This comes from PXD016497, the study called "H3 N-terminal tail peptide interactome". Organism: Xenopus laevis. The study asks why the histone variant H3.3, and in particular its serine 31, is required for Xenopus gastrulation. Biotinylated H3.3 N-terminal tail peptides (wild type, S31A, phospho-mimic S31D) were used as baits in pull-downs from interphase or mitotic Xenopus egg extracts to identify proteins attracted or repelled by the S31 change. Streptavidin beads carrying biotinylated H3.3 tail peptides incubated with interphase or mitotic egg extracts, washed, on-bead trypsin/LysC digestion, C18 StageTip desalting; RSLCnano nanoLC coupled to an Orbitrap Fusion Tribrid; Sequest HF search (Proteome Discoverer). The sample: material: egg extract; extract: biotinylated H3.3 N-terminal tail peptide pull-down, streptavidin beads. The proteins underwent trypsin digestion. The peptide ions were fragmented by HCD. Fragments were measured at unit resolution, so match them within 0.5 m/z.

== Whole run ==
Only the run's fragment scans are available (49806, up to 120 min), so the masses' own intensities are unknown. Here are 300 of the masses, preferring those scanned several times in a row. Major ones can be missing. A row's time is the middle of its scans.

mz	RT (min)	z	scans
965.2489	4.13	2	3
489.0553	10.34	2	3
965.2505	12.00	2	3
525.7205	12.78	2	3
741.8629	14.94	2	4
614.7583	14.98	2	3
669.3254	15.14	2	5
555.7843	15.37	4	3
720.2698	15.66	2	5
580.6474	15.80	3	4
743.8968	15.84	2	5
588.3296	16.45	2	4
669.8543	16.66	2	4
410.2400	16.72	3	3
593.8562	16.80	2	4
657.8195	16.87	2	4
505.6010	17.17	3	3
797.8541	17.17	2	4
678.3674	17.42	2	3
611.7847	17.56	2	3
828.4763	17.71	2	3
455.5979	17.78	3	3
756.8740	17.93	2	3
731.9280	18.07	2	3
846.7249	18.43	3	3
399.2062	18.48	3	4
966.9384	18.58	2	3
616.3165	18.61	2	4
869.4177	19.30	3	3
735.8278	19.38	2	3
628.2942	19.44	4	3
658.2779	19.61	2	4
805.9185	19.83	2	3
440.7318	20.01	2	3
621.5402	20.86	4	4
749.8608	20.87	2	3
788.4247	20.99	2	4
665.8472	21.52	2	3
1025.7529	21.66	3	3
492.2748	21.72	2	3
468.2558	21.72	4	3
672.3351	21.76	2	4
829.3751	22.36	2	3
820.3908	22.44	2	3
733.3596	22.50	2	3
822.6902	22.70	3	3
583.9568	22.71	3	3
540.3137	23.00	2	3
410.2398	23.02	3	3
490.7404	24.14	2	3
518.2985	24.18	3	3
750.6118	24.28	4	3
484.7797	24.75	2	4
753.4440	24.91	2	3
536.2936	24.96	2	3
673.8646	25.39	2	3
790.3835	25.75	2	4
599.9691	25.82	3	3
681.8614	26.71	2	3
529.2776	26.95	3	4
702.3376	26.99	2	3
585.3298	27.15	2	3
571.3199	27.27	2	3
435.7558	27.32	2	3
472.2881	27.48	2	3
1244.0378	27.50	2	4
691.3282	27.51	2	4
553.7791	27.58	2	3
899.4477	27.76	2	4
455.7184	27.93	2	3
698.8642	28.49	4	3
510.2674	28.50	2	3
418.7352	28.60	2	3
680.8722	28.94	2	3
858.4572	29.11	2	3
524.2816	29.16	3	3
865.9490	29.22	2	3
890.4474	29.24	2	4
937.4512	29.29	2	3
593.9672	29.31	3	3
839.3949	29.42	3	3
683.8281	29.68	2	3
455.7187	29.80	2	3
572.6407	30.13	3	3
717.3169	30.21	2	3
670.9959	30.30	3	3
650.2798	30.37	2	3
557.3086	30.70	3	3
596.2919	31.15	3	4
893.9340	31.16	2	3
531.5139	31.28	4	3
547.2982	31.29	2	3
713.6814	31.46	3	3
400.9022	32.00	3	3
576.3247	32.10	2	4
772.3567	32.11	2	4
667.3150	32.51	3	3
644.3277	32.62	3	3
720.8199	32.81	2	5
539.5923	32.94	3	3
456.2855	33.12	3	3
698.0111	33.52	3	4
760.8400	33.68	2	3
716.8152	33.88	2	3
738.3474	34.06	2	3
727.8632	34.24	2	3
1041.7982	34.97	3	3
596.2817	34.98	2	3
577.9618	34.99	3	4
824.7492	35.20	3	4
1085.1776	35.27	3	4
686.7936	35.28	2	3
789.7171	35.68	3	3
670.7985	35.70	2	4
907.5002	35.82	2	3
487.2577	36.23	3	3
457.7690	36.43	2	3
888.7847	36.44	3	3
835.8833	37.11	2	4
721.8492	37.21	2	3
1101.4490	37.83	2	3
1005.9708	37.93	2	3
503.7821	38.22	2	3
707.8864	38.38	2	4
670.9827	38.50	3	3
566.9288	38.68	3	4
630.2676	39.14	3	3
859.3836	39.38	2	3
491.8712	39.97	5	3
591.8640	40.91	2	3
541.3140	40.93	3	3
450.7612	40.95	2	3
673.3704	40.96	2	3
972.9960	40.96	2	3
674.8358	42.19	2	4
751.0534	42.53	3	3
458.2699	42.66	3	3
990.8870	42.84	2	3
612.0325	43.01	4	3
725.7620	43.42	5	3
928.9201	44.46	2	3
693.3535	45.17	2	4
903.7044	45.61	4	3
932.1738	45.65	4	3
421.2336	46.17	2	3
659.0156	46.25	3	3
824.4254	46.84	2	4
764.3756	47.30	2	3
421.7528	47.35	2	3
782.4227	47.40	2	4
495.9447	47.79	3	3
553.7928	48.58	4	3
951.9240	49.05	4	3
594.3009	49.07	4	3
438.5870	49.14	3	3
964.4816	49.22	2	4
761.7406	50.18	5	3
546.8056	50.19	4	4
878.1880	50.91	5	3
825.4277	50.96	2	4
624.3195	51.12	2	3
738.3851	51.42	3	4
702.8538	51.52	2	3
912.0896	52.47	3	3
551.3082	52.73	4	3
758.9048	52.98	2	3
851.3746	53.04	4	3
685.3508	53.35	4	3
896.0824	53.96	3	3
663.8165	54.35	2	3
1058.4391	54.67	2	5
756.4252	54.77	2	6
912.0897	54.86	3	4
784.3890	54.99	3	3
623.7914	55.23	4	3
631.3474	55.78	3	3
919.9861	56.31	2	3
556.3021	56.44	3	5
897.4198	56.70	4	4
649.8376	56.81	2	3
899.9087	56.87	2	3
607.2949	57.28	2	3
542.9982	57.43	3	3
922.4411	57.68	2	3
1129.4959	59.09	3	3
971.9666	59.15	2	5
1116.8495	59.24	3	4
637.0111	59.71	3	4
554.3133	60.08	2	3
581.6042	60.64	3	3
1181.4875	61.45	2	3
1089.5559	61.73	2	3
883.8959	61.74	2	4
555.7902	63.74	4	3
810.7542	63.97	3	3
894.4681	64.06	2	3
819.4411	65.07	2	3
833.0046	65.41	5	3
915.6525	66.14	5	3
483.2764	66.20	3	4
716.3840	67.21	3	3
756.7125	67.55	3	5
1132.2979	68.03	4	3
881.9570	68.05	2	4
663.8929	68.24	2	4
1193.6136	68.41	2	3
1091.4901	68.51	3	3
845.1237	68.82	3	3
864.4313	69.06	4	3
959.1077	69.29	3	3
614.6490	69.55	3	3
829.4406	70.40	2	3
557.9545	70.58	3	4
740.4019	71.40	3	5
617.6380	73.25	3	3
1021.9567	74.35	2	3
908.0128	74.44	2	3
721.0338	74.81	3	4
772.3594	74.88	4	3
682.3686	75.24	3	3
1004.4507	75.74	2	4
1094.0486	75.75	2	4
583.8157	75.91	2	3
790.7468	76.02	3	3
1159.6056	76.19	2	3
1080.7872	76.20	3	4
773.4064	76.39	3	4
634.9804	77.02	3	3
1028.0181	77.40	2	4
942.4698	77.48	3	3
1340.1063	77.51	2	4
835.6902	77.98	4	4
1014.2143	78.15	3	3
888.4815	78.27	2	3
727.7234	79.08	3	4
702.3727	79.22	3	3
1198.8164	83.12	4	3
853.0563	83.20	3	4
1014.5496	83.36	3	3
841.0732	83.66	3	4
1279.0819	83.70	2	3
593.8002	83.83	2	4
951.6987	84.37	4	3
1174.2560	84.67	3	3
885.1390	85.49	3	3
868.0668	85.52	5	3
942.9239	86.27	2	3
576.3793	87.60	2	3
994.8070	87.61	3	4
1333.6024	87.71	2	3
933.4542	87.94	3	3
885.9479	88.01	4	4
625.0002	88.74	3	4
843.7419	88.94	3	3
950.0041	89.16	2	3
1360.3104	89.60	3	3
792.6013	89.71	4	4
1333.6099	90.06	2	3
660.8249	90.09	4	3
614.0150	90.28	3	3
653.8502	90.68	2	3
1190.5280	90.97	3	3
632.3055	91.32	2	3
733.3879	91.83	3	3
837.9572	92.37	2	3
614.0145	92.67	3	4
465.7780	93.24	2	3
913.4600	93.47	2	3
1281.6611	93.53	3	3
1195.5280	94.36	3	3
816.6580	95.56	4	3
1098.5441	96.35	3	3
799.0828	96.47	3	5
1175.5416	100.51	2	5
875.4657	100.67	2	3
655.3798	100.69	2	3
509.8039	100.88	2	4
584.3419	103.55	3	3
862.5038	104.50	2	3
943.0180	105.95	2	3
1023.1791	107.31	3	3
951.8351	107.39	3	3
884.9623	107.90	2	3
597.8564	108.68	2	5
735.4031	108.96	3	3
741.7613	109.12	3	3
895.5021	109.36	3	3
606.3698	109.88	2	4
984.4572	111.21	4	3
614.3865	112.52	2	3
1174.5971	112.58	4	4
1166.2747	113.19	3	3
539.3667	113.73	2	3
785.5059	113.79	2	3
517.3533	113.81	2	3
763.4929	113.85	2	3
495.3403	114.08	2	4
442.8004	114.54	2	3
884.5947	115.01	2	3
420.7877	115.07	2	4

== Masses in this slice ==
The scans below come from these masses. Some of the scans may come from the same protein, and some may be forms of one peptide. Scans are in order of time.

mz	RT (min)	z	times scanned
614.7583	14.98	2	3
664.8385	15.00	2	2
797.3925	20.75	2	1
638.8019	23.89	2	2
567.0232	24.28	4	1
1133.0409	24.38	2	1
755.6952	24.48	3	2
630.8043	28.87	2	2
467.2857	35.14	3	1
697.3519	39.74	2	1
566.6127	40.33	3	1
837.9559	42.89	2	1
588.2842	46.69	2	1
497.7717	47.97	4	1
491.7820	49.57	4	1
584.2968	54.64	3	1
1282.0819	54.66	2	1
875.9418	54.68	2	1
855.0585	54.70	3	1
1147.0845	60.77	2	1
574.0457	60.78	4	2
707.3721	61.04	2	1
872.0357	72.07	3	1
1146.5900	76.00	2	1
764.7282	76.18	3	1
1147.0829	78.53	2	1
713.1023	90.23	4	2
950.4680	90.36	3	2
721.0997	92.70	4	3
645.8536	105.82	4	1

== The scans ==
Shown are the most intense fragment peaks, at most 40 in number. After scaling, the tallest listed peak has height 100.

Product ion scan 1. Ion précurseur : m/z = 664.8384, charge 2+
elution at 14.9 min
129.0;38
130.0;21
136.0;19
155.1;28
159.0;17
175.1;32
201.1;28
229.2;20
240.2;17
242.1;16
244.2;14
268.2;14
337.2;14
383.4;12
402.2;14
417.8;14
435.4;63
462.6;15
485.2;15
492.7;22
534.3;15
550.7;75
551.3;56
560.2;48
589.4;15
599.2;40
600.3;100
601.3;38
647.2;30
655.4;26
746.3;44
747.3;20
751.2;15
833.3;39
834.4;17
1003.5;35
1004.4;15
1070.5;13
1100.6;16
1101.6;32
Peak assignments: 129.0 = y1-H2O, 201.1 = a2, 229.2 = b2, 383.4 = b4, 402.2 = y4-H2O, 534.3 = y5, 550.7 = y11++, 746.3 = y7, 747.3 = y7 isotope, 833.3 = y8, 834.4 = y8 isotope, 1003.5 = y10, 1004.4 = y10 isotope, 1100.6 = y11
Suggested sequence: VEPGLSPDNSSVK - confident, 99%

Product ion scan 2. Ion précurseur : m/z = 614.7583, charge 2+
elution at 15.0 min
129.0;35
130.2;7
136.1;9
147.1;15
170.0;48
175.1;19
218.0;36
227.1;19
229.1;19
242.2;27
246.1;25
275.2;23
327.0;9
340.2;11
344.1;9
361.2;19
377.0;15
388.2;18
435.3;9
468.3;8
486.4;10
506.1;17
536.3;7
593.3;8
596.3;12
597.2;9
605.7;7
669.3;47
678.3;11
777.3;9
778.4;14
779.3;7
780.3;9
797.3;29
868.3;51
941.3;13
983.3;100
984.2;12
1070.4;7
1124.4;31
Peak assignments: 136.1 = imm(Y), 175.1 = y1, 218.0 = a2, 229.1 = y2-NH3 or b2-NH3, 246.1 = y2 or b2, 344.1 = b3-NH3, 361.2 = b3, 377.0 = y3, 506.1 = y4, 605.7 = precursor-H2O++, 669.3 = y5, 780.3 = y6-NH3, 797.3 = y6, 868.3 = y7, 983.3 = y8, 984.2 = y8 isotope
Suggested sequence: NMDAQYEMAR - confident, 99%

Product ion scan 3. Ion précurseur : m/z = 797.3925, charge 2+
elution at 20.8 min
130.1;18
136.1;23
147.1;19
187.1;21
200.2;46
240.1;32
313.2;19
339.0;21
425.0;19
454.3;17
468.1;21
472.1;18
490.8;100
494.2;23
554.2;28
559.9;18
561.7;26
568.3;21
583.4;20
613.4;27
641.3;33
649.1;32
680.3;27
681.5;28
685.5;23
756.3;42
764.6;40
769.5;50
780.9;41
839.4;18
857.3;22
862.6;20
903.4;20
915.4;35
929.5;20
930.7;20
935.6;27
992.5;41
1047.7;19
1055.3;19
Peak assignments: no ion series assigned
Suggested sequence: no peptide assigned

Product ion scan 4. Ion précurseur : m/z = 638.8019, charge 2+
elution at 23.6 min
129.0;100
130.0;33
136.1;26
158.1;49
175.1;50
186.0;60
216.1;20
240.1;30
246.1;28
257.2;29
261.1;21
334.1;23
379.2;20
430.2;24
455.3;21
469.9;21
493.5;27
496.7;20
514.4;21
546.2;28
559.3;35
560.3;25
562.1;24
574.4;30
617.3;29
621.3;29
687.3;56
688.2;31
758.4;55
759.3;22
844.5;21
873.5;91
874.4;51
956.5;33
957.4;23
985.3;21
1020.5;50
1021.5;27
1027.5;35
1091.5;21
Peak assignments: 158.1 = a2, 175.1 = y1, 186.0 = b2, 240.1 = b3-NH3, 246.1 = y2, 257.2 = b3, 430.2 = y4, 546.2 = y10++, 559.3 = y5, 562.1 = a6, 687.3 = y6, 688.2 = y6 isotope, 758.4 = y7, 759.3 = y7 isotope, 873.5 = y8, 874.4 = y8 isotope, 1020.5 = y9, 1021.5 = y9 isotope, 1091.5 = y10
Suggested sequence: NAAM(+15.99)DAQEALAR - confident, 99%

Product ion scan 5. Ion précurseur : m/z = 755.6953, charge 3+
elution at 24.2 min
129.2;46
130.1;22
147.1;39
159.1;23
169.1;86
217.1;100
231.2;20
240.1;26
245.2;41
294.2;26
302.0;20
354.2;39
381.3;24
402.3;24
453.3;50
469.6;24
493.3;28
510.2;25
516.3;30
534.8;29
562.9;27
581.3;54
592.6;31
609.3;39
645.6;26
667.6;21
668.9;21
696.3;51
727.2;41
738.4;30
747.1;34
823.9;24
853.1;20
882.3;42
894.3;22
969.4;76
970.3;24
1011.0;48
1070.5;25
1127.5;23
Peak assignments: 129.2 = y1-H2O, 147.1 = y1, 217.1 = a2, 245.2 = b2, 294.2 = y2, 302.0 = b3, 381.3 = y3, 469.6 = b8++, 493.3 = y4-NH3, 510.2 = y4, 581.3 = y5, 696.3 = y6, 853.1 = y16-H2O++, 882.3 = y8, 969.4 = y9, 970.3 = y9 isotope, 1011.0 = y19++, 1070.5 = y10, 1127.5 = y11
Suggested sequence: LMGIKHEEEAGTSSVDAESFK - confident, 99%

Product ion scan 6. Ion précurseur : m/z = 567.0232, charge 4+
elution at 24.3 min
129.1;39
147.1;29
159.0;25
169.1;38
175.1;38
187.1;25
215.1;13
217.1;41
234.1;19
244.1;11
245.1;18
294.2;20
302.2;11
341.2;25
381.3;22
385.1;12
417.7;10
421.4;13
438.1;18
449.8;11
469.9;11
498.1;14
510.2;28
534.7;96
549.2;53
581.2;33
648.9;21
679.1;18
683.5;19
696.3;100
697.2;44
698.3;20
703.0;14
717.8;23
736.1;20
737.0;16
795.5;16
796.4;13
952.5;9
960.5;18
The same neutral mass as scan 5, at another charge and at about the same time. Shared peaks include that scan's b3, b8++, y1, y2, y3, y4, y5 and y6.
Peak assignments: 129.1 = y1-H2O, 147.1 = y1, 217.1 = a2, 245.1 = b2, 294.2 = y2, 302.2 = b3, 381.3 = y3, 469.9 = b8++, 510.2 = y4, 534.7 = b9++, 581.2 = y5, 648.9 = b12++, 683.5 = b13-H2O++, 696.3 = y6, 697.2 = y6 isotope, 736.1 = b14++, 952.5 = y9-NH3
Suggested sequence: LMGIKHEEEAGTSSVDAESFK - confident, 99%

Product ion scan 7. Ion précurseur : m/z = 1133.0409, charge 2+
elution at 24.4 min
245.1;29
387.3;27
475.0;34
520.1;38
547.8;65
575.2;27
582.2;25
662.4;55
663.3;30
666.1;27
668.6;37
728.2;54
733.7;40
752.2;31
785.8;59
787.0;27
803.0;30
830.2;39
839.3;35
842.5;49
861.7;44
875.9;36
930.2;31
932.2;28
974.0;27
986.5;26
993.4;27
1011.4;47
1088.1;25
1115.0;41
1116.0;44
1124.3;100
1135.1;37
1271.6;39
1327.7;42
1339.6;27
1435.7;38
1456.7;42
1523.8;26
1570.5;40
Peak assignments: 245.1 = b2, 387.3 = a4, 662.4 = b6-H2O, 663.3 = b6-H2O isotope, 986.5 = b19++, 1011.4 = y19++, 1124.3 = precursor-H2O++, 1327.7 = y13, 1456.7 = y14
Suggested sequence: LMGIKHEEEAGTSSVDAESFK - probable, 90%

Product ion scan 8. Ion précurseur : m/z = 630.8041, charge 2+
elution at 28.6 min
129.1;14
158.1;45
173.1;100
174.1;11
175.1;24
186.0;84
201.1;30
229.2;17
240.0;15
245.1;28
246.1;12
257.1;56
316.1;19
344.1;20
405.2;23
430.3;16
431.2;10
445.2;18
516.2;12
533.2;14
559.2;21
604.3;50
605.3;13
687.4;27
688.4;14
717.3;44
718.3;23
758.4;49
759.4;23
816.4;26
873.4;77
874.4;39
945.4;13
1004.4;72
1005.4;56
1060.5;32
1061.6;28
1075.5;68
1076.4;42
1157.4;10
Relative to scan 4, the neutral mass is about 16.00 Da lighter. Recurring here: scan 4's b3, y1, y2, y4, y5, y6, y7 and y8. Moved by the same mass: that scan's y9 to 1004.4, y10 to 1075.5.
Peak assignments: 158.1 = a2, 175.1 = y1, 186.0 = b2, 229.2 = a3 or y2-NH3, 240.0 = b3-NH3, 246.1 = y2, 257.1 = b3, 344.1 = y6++, 430.3 = y4, 559.2 = y5, 687.4 = y6, 688.4 = y6 isotope, 758.4 = y7, 759.4 = y7 isotope, 873.4 = y8, 874.4 = y8 isotope, 1004.4 = y9, 1005.4 = y9 isotope, 1075.5 = y10, 1076.4 = y10 isotope
Suggested sequence: NAAMDAQEALAR - confident, 99%

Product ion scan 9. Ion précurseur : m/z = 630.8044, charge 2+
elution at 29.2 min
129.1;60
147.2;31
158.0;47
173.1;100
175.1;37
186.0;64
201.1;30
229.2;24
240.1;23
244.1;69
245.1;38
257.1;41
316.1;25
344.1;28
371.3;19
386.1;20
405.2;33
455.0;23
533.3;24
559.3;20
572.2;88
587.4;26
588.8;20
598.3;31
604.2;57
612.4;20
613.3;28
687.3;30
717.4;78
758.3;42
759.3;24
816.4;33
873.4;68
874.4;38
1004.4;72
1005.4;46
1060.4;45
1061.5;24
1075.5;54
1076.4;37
Same precursor as scan 8. Recurring here: scan 8's y1, y5, y6, y6++, y7, y8, y9 and y10.
Peak assignments: 158.0 = a2, 175.1 = y1, 186.0 = b2, 229.2 = a3 or y2-NH3, 240.1 = b3-NH3, 257.1 = b3, 344.1 = y6++, 559.3 = y5, 687.3 = y6, 758.3 = y7, 759.3 = y7 isotope, 873.4 = y8, 874.4 = y8 isotope, 1004.4 = y9, 1005.4 = y9 isotope, 1075.5 = y10, 1076.4 = y10 isotope
Suggested sequence: NAAMDAQEALAR - confident, 99%

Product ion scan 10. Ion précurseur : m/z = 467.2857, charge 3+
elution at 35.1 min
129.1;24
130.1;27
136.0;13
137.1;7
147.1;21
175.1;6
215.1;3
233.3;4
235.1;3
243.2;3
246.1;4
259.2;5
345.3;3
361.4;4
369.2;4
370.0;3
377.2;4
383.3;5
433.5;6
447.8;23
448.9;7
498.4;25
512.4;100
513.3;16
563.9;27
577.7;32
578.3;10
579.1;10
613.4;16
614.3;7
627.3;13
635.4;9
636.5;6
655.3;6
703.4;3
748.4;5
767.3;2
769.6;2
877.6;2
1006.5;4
Peak assignments: 129.1 = y1-H2O, 130.1 = y1-NH3, 136.0 = b2++, 147.1 = y1, 246.1 = y2, 377.2 = y3, 383.3 = b6++, 447.8 = b7++, 512.4 = b8++, 577.7 = b9++, 627.3 = b10++, 748.4 = y6, 877.6 = b7-NH3
Suggested sequence: LRRLLLEEMVK - confident, 99%

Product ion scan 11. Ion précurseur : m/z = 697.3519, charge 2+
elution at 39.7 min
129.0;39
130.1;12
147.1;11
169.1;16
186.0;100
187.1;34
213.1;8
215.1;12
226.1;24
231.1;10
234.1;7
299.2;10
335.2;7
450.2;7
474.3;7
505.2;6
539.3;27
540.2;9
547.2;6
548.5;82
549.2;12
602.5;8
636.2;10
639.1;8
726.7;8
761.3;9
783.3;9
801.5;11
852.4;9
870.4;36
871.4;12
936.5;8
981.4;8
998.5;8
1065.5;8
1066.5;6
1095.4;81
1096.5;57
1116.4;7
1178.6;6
Peak assignments: 129.0 = y1-H2O, 147.1 = y1, 169.1 = b2-NH3, 186.0 = b2, 234.1 = y2, 299.2 = b3, 335.2 = y3, 450.2 = y4, 539.3 = y10-H2O++, 548.5 = y10++, 549.2 = y5, 636.2 = y6, 783.3 = y7, 852.4 = y8-H2O, 870.4 = y8, 871.4 = y8 isotope, 981.4 = y9-NH3, 998.5 = y9, 1095.4 = y10, 1096.5 = y10 isotope
Suggested sequence: ANIPQSFSVDTSK - confident, 99%

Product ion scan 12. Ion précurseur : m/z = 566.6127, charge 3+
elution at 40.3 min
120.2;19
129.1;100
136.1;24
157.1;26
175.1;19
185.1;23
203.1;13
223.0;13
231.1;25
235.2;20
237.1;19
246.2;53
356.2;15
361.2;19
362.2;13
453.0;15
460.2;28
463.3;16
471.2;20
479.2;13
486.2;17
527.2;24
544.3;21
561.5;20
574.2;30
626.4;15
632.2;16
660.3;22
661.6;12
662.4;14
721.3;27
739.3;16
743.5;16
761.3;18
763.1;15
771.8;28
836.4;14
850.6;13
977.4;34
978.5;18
Peak assignments: 129.1 = a2, 157.1 = b2 or y1-H2O, 175.1 = y1, 231.1 = b4++ or y4++, 246.2 = y2, 361.2 = y3, 460.2 = y4 or b4, 574.2 = y5, 660.3 = b6, 721.3 = y6, 761.3 = b7, 771.8 = y13++, 836.4 = y7, 977.4 = b9, 978.5 = b9 isotope
Suggested sequence: GVFREATTDFNVDAR - confident, 99%

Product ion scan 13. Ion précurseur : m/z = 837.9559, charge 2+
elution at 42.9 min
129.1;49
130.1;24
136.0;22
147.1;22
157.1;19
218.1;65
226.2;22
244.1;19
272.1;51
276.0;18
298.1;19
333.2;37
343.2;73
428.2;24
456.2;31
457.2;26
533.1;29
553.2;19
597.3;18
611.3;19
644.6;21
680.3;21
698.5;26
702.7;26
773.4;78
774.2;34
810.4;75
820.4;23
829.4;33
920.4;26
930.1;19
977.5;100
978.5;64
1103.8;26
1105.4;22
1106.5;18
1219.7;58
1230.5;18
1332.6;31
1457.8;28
Peak assignments: 129.1 = y1-H2O, 147.1 = y1, 218.1 = y2, 244.1 = a3, 272.1 = b3, 333.2 = y3, 343.2 = b4, 428.2 = a5, 456.2 = b5, 533.1 = y5, 553.2 = b6-NH3 or y10++, 680.3 = y6, 698.5 = b7, 702.7 = y13++, 829.4 = precursor-H2O++, 977.5 = y9, 978.5 = y9 isotope, 1219.7 = y11, 1332.6 = y12, 1457.8 = b14
Suggested sequence: TGLAINKPAEFTVDAK - confident, 99%

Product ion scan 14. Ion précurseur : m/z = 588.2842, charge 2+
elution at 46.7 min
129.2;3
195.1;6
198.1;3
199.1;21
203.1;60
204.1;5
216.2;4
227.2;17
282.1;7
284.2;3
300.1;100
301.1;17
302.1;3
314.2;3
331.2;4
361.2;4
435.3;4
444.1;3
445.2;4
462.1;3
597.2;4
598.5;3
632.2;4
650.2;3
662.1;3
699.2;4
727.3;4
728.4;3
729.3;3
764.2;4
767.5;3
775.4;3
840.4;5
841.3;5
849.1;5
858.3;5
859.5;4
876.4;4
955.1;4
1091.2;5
Peak assignments: 199.1 = a2, 203.1 = y2, 227.2 = b2, 282.1 = y3-H2O, 300.1 = y3, 314.2 = b3, 775.4 = b7, 858.3 = b8-H2O, 876.4 = b8
Suggested sequence: LLSTMDNTPPS - confident, 99%

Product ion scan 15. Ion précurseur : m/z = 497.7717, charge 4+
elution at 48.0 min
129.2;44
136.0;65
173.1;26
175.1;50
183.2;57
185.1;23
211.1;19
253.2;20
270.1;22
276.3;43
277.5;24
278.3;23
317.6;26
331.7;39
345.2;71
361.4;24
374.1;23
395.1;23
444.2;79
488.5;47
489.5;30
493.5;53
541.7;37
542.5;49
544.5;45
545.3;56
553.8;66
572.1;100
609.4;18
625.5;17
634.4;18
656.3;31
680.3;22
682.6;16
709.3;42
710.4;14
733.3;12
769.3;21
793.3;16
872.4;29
Peak assignments: 136.0 = imm(Y), 173.1 = y3++, 175.1 = y1, 253.2 = b2-NH3, 270.1 = b2, 345.2 = y3, 395.1 = a3, 444.2 = y4, 541.7 = y9++, 680.3 = b5, 709.3 = y6, 710.4 = y6 isotope, 793.3 = b6, 872.4 = y7
Suggested sequence: LREEQLLPIYHQVAVR plus an aluminium ion in place of three protons (+23.958 Da), site not determined - probable, 90%

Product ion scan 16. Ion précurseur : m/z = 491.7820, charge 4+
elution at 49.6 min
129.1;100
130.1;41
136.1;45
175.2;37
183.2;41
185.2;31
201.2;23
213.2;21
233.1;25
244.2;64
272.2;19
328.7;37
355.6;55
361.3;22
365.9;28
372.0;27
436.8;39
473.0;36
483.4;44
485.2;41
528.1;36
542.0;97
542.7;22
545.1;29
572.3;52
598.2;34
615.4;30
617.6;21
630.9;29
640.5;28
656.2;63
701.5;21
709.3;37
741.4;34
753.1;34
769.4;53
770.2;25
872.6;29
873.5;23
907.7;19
Compared with scan 15, this peptide measures about 23.96 Da lighter. The peaks in common include that scan's y1, y6, y7 and y9++. Shifted by that mass: that scan's b5 to 656.2, b6 to 769.4.
Peak assignments: 136.1 = imm(Y), 175.2 = y1, 328.7 = b5++, 436.8 = y7++ or y11+++, 528.1 = b4, 542.0 = y9++, 572.3 = y5, 598.2 = y10++, 617.6 = y15+++, 656.2 = b5, 709.3 = y6, 769.4 = b6, 770.2 = b6 isotope, 872.6 = y7
Suggested sequence: LREEQLLPIYHQVAVR - confident, 99%

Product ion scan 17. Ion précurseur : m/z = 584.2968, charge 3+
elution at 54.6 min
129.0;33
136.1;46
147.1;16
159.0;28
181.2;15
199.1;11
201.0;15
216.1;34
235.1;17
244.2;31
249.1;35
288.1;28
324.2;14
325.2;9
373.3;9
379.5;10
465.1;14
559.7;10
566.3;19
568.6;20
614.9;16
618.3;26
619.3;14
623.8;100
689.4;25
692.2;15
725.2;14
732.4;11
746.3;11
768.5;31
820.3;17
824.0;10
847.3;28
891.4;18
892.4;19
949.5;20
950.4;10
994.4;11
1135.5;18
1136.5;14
Peak assignments: 129.0 = y1-H2O, 147.1 = y1, 159.0 = imm(W), 216.1 = b2, 379.5 = y9+++, 465.1 = y4, 568.6 = y9++, 689.4 = y11++, 692.2 = y6, 725.2 = y12++, 746.3 = b13++, 768.5 = y13++, 820.3 = y7, 949.5 = y8, 950.4 = y8 isotope, 1135.5 = y9, 1136.5 = y9 isotope
Suggested sequence: SQSAEIWEKLNFGNK - confident, 99%

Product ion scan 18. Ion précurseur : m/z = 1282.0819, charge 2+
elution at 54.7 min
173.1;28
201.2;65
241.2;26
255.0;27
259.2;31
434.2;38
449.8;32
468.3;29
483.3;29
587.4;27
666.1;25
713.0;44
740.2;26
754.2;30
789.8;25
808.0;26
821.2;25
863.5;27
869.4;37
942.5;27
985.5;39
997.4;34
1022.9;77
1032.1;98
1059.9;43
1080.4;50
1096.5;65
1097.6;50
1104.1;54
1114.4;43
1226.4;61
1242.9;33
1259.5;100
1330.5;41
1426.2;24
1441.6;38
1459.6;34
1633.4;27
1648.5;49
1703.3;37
Peak assignments: 173.1 = a2, 201.2 = b2, 468.3 = y4, 483.3 = b5-H2O, 666.1 = y12++, 754.2 = y7, 869.4 = y8, 985.5 = b10-H2O, 997.4 = y9, 1032.1 = y19++, 1096.5 = y10, 1097.6 = y10 isotope, 1259.5 = y11, 1330.5 = y12, 1459.6 = y13
Suggested sequence: TVVSNPSGNFTEAYVQDNGDGTYK - probable, 90%

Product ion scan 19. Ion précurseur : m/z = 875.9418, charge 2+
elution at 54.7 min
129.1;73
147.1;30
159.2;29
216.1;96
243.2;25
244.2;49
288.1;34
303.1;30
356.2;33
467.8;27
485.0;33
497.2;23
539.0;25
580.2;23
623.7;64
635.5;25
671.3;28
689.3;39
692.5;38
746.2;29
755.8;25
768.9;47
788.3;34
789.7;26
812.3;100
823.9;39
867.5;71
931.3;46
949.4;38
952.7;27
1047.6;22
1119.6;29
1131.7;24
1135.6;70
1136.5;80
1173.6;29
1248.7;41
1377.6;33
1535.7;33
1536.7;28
The same neutral mass as scan 17, in a different charge state and at about the same time. Recurring here: that scan's b2, y1, y6, y8, y9, y11++ and y13++.
Peak assignments: 129.1 = y1-H2O, 147.1 = y1, 159.2 = imm(W), 216.1 = b2, 303.1 = b3, 356.2 = b4-H2O, 689.3 = y11++, 692.5 = y6, 768.9 = y13++, 931.3 = b8, 949.4 = y8, 1135.6 = y9, 1248.7 = y10, 1377.6 = y11, 1535.7 = y13, 1536.7 = y13 isotope
Suggested sequence: SQSAEIWEKLNFGNK - confident, 99%

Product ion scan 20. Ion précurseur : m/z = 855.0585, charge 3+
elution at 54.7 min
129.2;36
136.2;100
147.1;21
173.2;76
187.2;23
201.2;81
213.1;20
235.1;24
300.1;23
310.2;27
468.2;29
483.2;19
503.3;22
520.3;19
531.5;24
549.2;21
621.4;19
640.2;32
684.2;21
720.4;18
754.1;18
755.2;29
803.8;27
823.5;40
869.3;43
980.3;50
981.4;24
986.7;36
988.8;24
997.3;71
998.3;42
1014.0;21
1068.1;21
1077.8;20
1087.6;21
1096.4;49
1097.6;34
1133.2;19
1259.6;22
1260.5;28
Same neutral mass as scan 18, at another charge and at about the same time. Recurring here: that scan's b2, y4, y7, y8, y9, y10 and y11.
Peak assignments: 136.2 = imm(Y), 147.1 = y1, 173.2 = a2, 201.2 = b2, 300.1 = b3, 310.2 = y2, 468.2 = y4, 483.2 = b5-H2O, 549.2 = y10++, 640.2 = y6, 754.1 = y7, 869.3 = y8, 980.3 = y9-NH3, 981.4 = y9-NH3 isotope, 997.3 = y9, 998.3 = y9 isotope, 1068.1 = b21-H2O++, 1087.6 = b11-NH3, 1096.4 = y10, 1097.6 = y10 isotope, 1259.6 = y11
Suggested sequence: TVVSNPSGNFTEAYVQDNGDGTYK - probable, 90%

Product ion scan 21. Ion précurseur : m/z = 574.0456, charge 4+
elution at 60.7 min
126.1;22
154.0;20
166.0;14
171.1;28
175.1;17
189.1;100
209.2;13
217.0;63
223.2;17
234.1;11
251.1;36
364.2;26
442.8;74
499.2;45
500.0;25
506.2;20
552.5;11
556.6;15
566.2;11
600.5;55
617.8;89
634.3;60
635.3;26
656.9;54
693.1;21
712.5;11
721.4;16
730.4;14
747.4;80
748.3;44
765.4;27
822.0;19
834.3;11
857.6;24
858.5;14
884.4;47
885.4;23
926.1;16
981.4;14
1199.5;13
Peak assignments: 175.1 = y1, 189.1 = a2, 217.0 = b2, 442.8 = y7++, 499.2 = y8++, 506.2 = y4, 600.5 = y10++, 617.8 = y16+++, 634.3 = y5, 635.3 = y5 isotope, 656.9 = y11++, 693.1 = y18+++, 712.5 = y12-H2O++, 721.4 = y12++, 747.4 = y6, 748.3 = y6 isotope, 765.4 = b7, 822.0 = y14++, 834.3 = b8-H2O, 857.6 = y15++, 884.4 = y7, 885.4 = y7 isotope, 926.1 = y16++, 981.4 = b9, 1199.5 = y10
Suggested sequence: SEILHANSELSDIHIQSMLR - confident, 99%

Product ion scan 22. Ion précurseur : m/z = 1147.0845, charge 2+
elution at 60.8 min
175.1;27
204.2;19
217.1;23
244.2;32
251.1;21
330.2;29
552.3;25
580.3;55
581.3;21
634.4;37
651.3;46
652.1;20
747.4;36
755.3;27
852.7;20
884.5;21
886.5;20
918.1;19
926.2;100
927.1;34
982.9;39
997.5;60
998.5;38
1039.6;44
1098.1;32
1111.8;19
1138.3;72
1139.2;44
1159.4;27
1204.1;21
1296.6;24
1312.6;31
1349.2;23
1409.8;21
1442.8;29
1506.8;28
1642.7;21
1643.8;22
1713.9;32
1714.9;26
Same neutral mass as scan 21, at another charge and at about the same time. Recurring here: scan 21's b2, y1, y5, y6, y7 and y16++.
Peak assignments: 175.1 = y1, 217.1 = b2, 330.2 = b3, 552.3 = a5, 580.3 = b5, 581.3 = b5 isotope, 634.4 = y5, 651.3 = b6, 652.1 = b6 isotope, 747.4 = y6, 852.7 = b8, 884.5 = y7, 926.2 = y16++, 982.9 = y17++, 997.5 = y8, 998.5 = y8 isotope, 1138.3 = precursor-H2O++, 1296.6 = b12, 1312.6 = y11, 1409.8 = b13, 1642.7 = y14, 1643.8 = y14 isotope, 1713.9 = y15, 1714.9 = y15 isotope
Suggested sequence: SEILHANSELSDIHIQSMLR - confident, 99%

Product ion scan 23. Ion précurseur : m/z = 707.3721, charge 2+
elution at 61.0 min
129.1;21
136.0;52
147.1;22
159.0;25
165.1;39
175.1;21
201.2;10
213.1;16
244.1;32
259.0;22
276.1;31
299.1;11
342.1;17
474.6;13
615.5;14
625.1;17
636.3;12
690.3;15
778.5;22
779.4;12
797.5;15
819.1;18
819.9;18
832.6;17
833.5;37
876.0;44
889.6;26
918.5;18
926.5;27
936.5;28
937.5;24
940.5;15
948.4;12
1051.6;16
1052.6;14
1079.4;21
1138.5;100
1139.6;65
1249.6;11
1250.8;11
Peak assignments: 136.0 = imm(Y), 175.1 = y1, 259.0 = b2-NH3, 276.1 = b2, 615.5 = y5, 636.3 = b6, 778.5 = y6, 779.4 = y6 isotope, 918.5 = y8-H2O, 936.5 = y8, 1051.6 = y9, 1138.5 = y10, 1139.6 = y10 isotope, 1249.6 = y11-NH3
Suggested sequence: FQSDGTYTLIIR - confident, 99%

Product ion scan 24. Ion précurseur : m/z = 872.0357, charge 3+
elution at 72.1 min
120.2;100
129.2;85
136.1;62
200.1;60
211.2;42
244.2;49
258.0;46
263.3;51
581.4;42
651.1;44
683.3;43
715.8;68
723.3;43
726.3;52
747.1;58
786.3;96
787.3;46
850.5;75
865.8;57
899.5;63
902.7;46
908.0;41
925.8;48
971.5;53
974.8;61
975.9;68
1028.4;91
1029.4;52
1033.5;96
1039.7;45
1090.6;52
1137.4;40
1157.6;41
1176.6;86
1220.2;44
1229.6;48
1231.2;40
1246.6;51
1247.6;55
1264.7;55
Peak assignments: 120.2 = imm(F), 263.3 = y2, 786.3 = b6, 787.3 = b6 isotope, 899.5 = b7, 1028.4 = b8, 1029.4 = b8 isotope, 1090.6 = b18++, 1176.6 = b20++, 1246.6 = b10
Suggested sequence: EREQQDLEFAKEMAEDDDDGFP - probable, 90%

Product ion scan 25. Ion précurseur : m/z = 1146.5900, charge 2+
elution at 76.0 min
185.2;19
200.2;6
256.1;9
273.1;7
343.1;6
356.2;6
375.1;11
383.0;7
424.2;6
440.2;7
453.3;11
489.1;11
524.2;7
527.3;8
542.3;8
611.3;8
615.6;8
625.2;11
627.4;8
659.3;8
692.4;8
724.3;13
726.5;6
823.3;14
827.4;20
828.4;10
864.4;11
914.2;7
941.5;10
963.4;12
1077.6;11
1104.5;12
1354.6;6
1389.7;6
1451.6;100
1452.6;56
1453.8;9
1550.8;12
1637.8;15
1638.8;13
Peak assignments: 185.2 = b2, 256.1 = b3, 356.2 = a4, 375.1 = y3, 489.1 = y4, 524.2 = b6-H2O, 542.3 = b6, 627.4 = a7, 659.3 = y6, 724.3 = b8-H2O, 726.5 = y13++, 823.3 = b9-H2O, 827.4 = y8, 828.4 = y8 isotope, 941.5 = y9, 1104.5 = y10, 1354.6 = y12, 1451.6 = y13, 1452.6 = y13 isotope, 1550.8 = y14, 1637.8 = y15, 1638.8 = y15 isotope
Suggested sequence: ALAQTGISVPSYYNPAAVNPMK - confident, 99%

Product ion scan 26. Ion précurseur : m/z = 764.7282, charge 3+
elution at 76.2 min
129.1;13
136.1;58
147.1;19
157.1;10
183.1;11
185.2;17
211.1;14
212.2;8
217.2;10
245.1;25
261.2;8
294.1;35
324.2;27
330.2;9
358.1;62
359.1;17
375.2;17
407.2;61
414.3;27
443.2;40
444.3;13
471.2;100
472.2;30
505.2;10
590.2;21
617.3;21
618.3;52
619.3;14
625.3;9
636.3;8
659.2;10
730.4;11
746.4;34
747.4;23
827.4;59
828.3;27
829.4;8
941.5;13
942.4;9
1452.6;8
The same neutral mass as scan 25, at another charge and at about the same time. Shared peaks include that scan's b2, y3, y6, y8 and y9.
Peak assignments: 129.1 = y1-H2O, 136.1 = imm(Y), 147.1 = y1, 157.1 = a2, 185.2 = b2, 245.1 = y4++, 330.2 = y6++, 358.1 = y3-NH3, 359.1 = y3-NH3 isotope, 375.2 = y3, 414.3 = y8++, 471.2 = y4-H2O or y9++, 659.2 = y6, 730.4 = y7, 827.4 = y8, 828.3 = y8 isotope, 941.5 = y9, 942.4 = y9 isotope
Suggested sequence: ALAQTGISVPSYYNPAAVNPMK - probable, 90%

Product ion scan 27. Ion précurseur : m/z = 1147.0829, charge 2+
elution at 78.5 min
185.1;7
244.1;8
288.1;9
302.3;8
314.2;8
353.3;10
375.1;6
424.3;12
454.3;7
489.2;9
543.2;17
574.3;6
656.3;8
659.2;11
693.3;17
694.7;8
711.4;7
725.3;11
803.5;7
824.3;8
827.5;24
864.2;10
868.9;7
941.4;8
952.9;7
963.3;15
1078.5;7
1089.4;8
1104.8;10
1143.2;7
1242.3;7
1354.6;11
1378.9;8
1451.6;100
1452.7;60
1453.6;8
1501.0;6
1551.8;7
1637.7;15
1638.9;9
Peak assignments: 185.1 = b2, 375.1 = y3, 489.2 = y4, 543.2 = b6, 656.3 = b7, 659.2 = y6, 725.3 = b8-H2O, 824.3 = b9-H2O, 827.5 = y8, 941.4 = y9, 1354.6 = y12, 1451.6 = y13, 1452.7 = y13 isotope, 1637.7 = y15, 1638.9 = y15 isotope
Suggested sequence: ALAETGISVPSYYNPAAVNPMK - confident, 99%

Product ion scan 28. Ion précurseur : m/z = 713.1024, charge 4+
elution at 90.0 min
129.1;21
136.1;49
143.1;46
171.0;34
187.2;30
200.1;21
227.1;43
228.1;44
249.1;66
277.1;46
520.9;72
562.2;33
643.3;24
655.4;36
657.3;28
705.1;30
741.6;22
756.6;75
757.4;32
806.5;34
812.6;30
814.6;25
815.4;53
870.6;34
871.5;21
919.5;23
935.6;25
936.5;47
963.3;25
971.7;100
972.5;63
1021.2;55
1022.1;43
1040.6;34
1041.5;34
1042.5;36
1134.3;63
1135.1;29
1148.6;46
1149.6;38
Peak assignments: 143.1 = a2, 171.0 = b2, 562.2 = y5, 655.4 = y11++, 657.3 = y6-H2O, 705.1 = y12++, 756.6 = y20+++, 812.6 = y7, 870.6 = y15++, 971.7 = y17++, 1021.2 = y18++, 1134.3 = y20++
Suggested sequence: GLVQANPEVAMDCIVHMTQHITSAQR - probable, 90%

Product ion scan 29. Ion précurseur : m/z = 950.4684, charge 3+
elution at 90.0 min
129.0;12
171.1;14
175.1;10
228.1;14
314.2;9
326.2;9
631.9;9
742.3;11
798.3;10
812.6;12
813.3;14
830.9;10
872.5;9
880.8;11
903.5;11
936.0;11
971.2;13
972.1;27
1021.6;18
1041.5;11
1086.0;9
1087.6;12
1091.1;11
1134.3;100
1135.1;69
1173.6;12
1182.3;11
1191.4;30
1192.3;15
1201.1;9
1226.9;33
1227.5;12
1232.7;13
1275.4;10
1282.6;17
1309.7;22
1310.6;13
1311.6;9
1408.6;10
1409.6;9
Peak assignments: 171.1 = b2, 175.1 = y1, 813.3 = y14++, 830.9 = b16-NH3++ or b16-H2O++, 936.0 = y16++, 1041.5 = y9, 1086.0 = y19++, 1134.3 = y20++, 1191.4 = y21++, 1226.9 = y22++, 1309.7 = y11, 1310.6 = y11 isotope, 1408.6 = y12, 1409.6 = y12 isotope
Suggested sequence: GLVQANPEVAMDCIVHMTQHITSAQR - confident, 99%

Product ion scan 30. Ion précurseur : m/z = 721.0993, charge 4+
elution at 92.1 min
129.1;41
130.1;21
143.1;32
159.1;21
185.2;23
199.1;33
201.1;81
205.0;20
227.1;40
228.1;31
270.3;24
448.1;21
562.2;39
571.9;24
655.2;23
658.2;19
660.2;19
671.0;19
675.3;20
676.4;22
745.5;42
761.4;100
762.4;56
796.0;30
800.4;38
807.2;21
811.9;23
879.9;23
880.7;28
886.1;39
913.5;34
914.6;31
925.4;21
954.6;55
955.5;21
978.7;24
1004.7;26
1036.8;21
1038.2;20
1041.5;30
Peak assignments: 143.1 = a2, 270.3 = b3, 562.2 = y5, 655.2 = y11++, 658.2 = y6-NH3, 675.3 = y6, 761.4 = y13++, 886.1 = y15++, 1036.8 = y18++, 1041.5 = y9
Suggested sequence: GLVQANPEVAMDC(+31.99)IVHMTQHITSAQR - unlikely, 35%

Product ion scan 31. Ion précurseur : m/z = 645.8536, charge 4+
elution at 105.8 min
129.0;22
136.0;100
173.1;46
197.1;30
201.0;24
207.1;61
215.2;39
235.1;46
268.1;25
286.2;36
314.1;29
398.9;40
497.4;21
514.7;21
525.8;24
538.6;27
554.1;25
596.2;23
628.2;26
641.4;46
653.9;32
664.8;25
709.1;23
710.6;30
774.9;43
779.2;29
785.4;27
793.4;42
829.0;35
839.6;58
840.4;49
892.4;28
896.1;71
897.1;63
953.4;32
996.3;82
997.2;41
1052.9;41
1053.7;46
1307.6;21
Peak assignments: 129.0 = y1-H2O, 136.0 = imm(Y), 207.1 = a2, 235.1 = b2, 314.1 = y6++, 554.1 = y15-H2O+++, 641.4 = precursor-H2O++++, 653.9 = y12++, 664.8 = y18+++, 710.6 = y13++, 774.9 = y14++, 839.6 = y15++, 896.1 = y16++, 996.3 = y18++, 1052.9 = y19++
Suggested sequence: YAELLSIIEELGKEIRPTYAGSK - probable, 90%

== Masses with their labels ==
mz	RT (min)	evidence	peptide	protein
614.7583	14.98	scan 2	NMDAQYEMAR	rsrc2
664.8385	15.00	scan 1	VEPGLSPDNSSVK	a variant or close relative of Filamin-A isoform X1 (A0A8J1LP05)
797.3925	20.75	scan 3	unknown	-
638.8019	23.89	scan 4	NAAM(+15.99)DAQEALAR	rsrc2
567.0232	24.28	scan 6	LMGIKHEEEAGTSSVDAESFK	rsrc2
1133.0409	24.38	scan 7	LMGIKHEEEAGTSSVDAESFK	rsrc2
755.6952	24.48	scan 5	LMGIKHEEEAGTSSVDAESFK	rsrc2
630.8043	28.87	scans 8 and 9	NAAMDAQEALAR	rsrc2
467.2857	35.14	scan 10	LRRLLLEEMVK	acetyl-CoA carboxylase (A0A1L8HZX3)
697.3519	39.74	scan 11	ANIPQSFSVDTSK	a variant or close relative of Filamin-A isoform X1 (A0A8J1LP05)
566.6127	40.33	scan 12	GVFREATTDFNVDAR	a variant or close relative of Filamin-A isoform X1 (A0A8J1LP05)
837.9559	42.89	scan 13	TGLAINKPAEFTVDAK	Filamin-A isoform X1 (A0A8J1LP05)
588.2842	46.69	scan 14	LLSTMDNTPPS	acetyl-CoA carboxylase (A0A1L8HZX3)
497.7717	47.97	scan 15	LREEQLLPIYHQVAVR and an aluminium ion in place of three protons (+23.958 Da), position not fixed by the fragments	acetyl-CoA carboxylase (A0A1L8HZX3)
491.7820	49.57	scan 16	LREEQLLPIYHQVAVR	acetyl-CoA carboxylase (A0A1L8HZX3)
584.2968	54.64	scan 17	SQSAEIWEKLNFGNK	rsrc2
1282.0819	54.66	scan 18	TVVSNPSGNFTEAYVQDNGDGTYK	Filamin-A isoform X1 (A0A8J1LP05)
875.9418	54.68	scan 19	SQSAEIWEKLNFGNK	rsrc2
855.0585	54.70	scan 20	TVVSNPSGNFTEAYVQDNGDGTYK	Filamin-A isoform X1 (A0A8J1LP05)
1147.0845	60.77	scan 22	SEILHANSELSDIHIQSMLR	acetyl-CoA carboxylase (A0A1L8HZX3)
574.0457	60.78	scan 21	SEILHANSELSDIHIQSMLR	acetyl-CoA carboxylase (A0A1L8HZX3)
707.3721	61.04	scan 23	FQSDGTYTLIIR	26S proteasome non-ATPase regulatory subunit 3 (A0A974H2J6)
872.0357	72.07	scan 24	EREQQDLEFAKEMAEDDDDGFP	26S proteasome non-ATPase regulatory subunit 3 (A0A974H2J6)
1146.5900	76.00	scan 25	ALAQTGISVPSYYNPAAVNPMK	rsrc2
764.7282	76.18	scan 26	ALAQTGISVPSYYNPAAVNPMK	rsrc2
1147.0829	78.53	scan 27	ALAETGISVPSYYNPAAVNPMK	rsrc2 (or a close relative)
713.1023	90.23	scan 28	GLVQANPEVAMDCIVHMTQHITSAQR	acetyl-CoA carboxylase (A0A1L8HZX3)
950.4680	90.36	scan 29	GLVQANPEVAMDCIVHMTQHITSAQR	acetyl-CoA carboxylase (A0A1L8HZX3)
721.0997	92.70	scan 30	GLVQANPEVAMDC(+31.99)IVHMTQHITSAQR (only a guess)	acetyl-CoA carboxylase (A0A1L8HZX3), if the peptide is right
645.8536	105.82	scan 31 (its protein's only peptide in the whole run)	YAELLSIIEELGKEIRPTYAGSK	cdk2ap1.S (rests on one peptide)

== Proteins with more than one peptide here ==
- Scans 1, 11, 12, 13, 18 and 20: 5 peptides of Filamin-A isoform X1 (LOC108699999, A0A8J1LP05) or of its close relatives.
- Scans 2, 4, 5, 6, 7, 8, 9, 17, 19, 25, 26 and 27: 6 peptides of Arginine/serine-rich coiled-coil protein 2 (rsrc2, Q7ZYR8). These scans cover residues 147-158, 222-243, 264-278, 287-307 and 318-327 of its 350 residues. 1 of the peptides could also come from a close relative.
- Scans 10, 14, 15, 16, 21, 22, 28 and 29: 5 peptides of acetyl-CoA carboxylase (LOC108715603, A0A1L8HZX3). These scans cover residues 2249-2264, 2298-2328, 2385-2410 and 2416-2426 of its 2426 residues. Scan 30 may belong here too.
- Scans 23 and 24: 2 peptides of 26S proteasome non-ATPase regulatory subunit 3 (XELAEV_18043155mg, A0A974H2J6). These scans cover residues 399-410 and 526-547 of its 547 residues.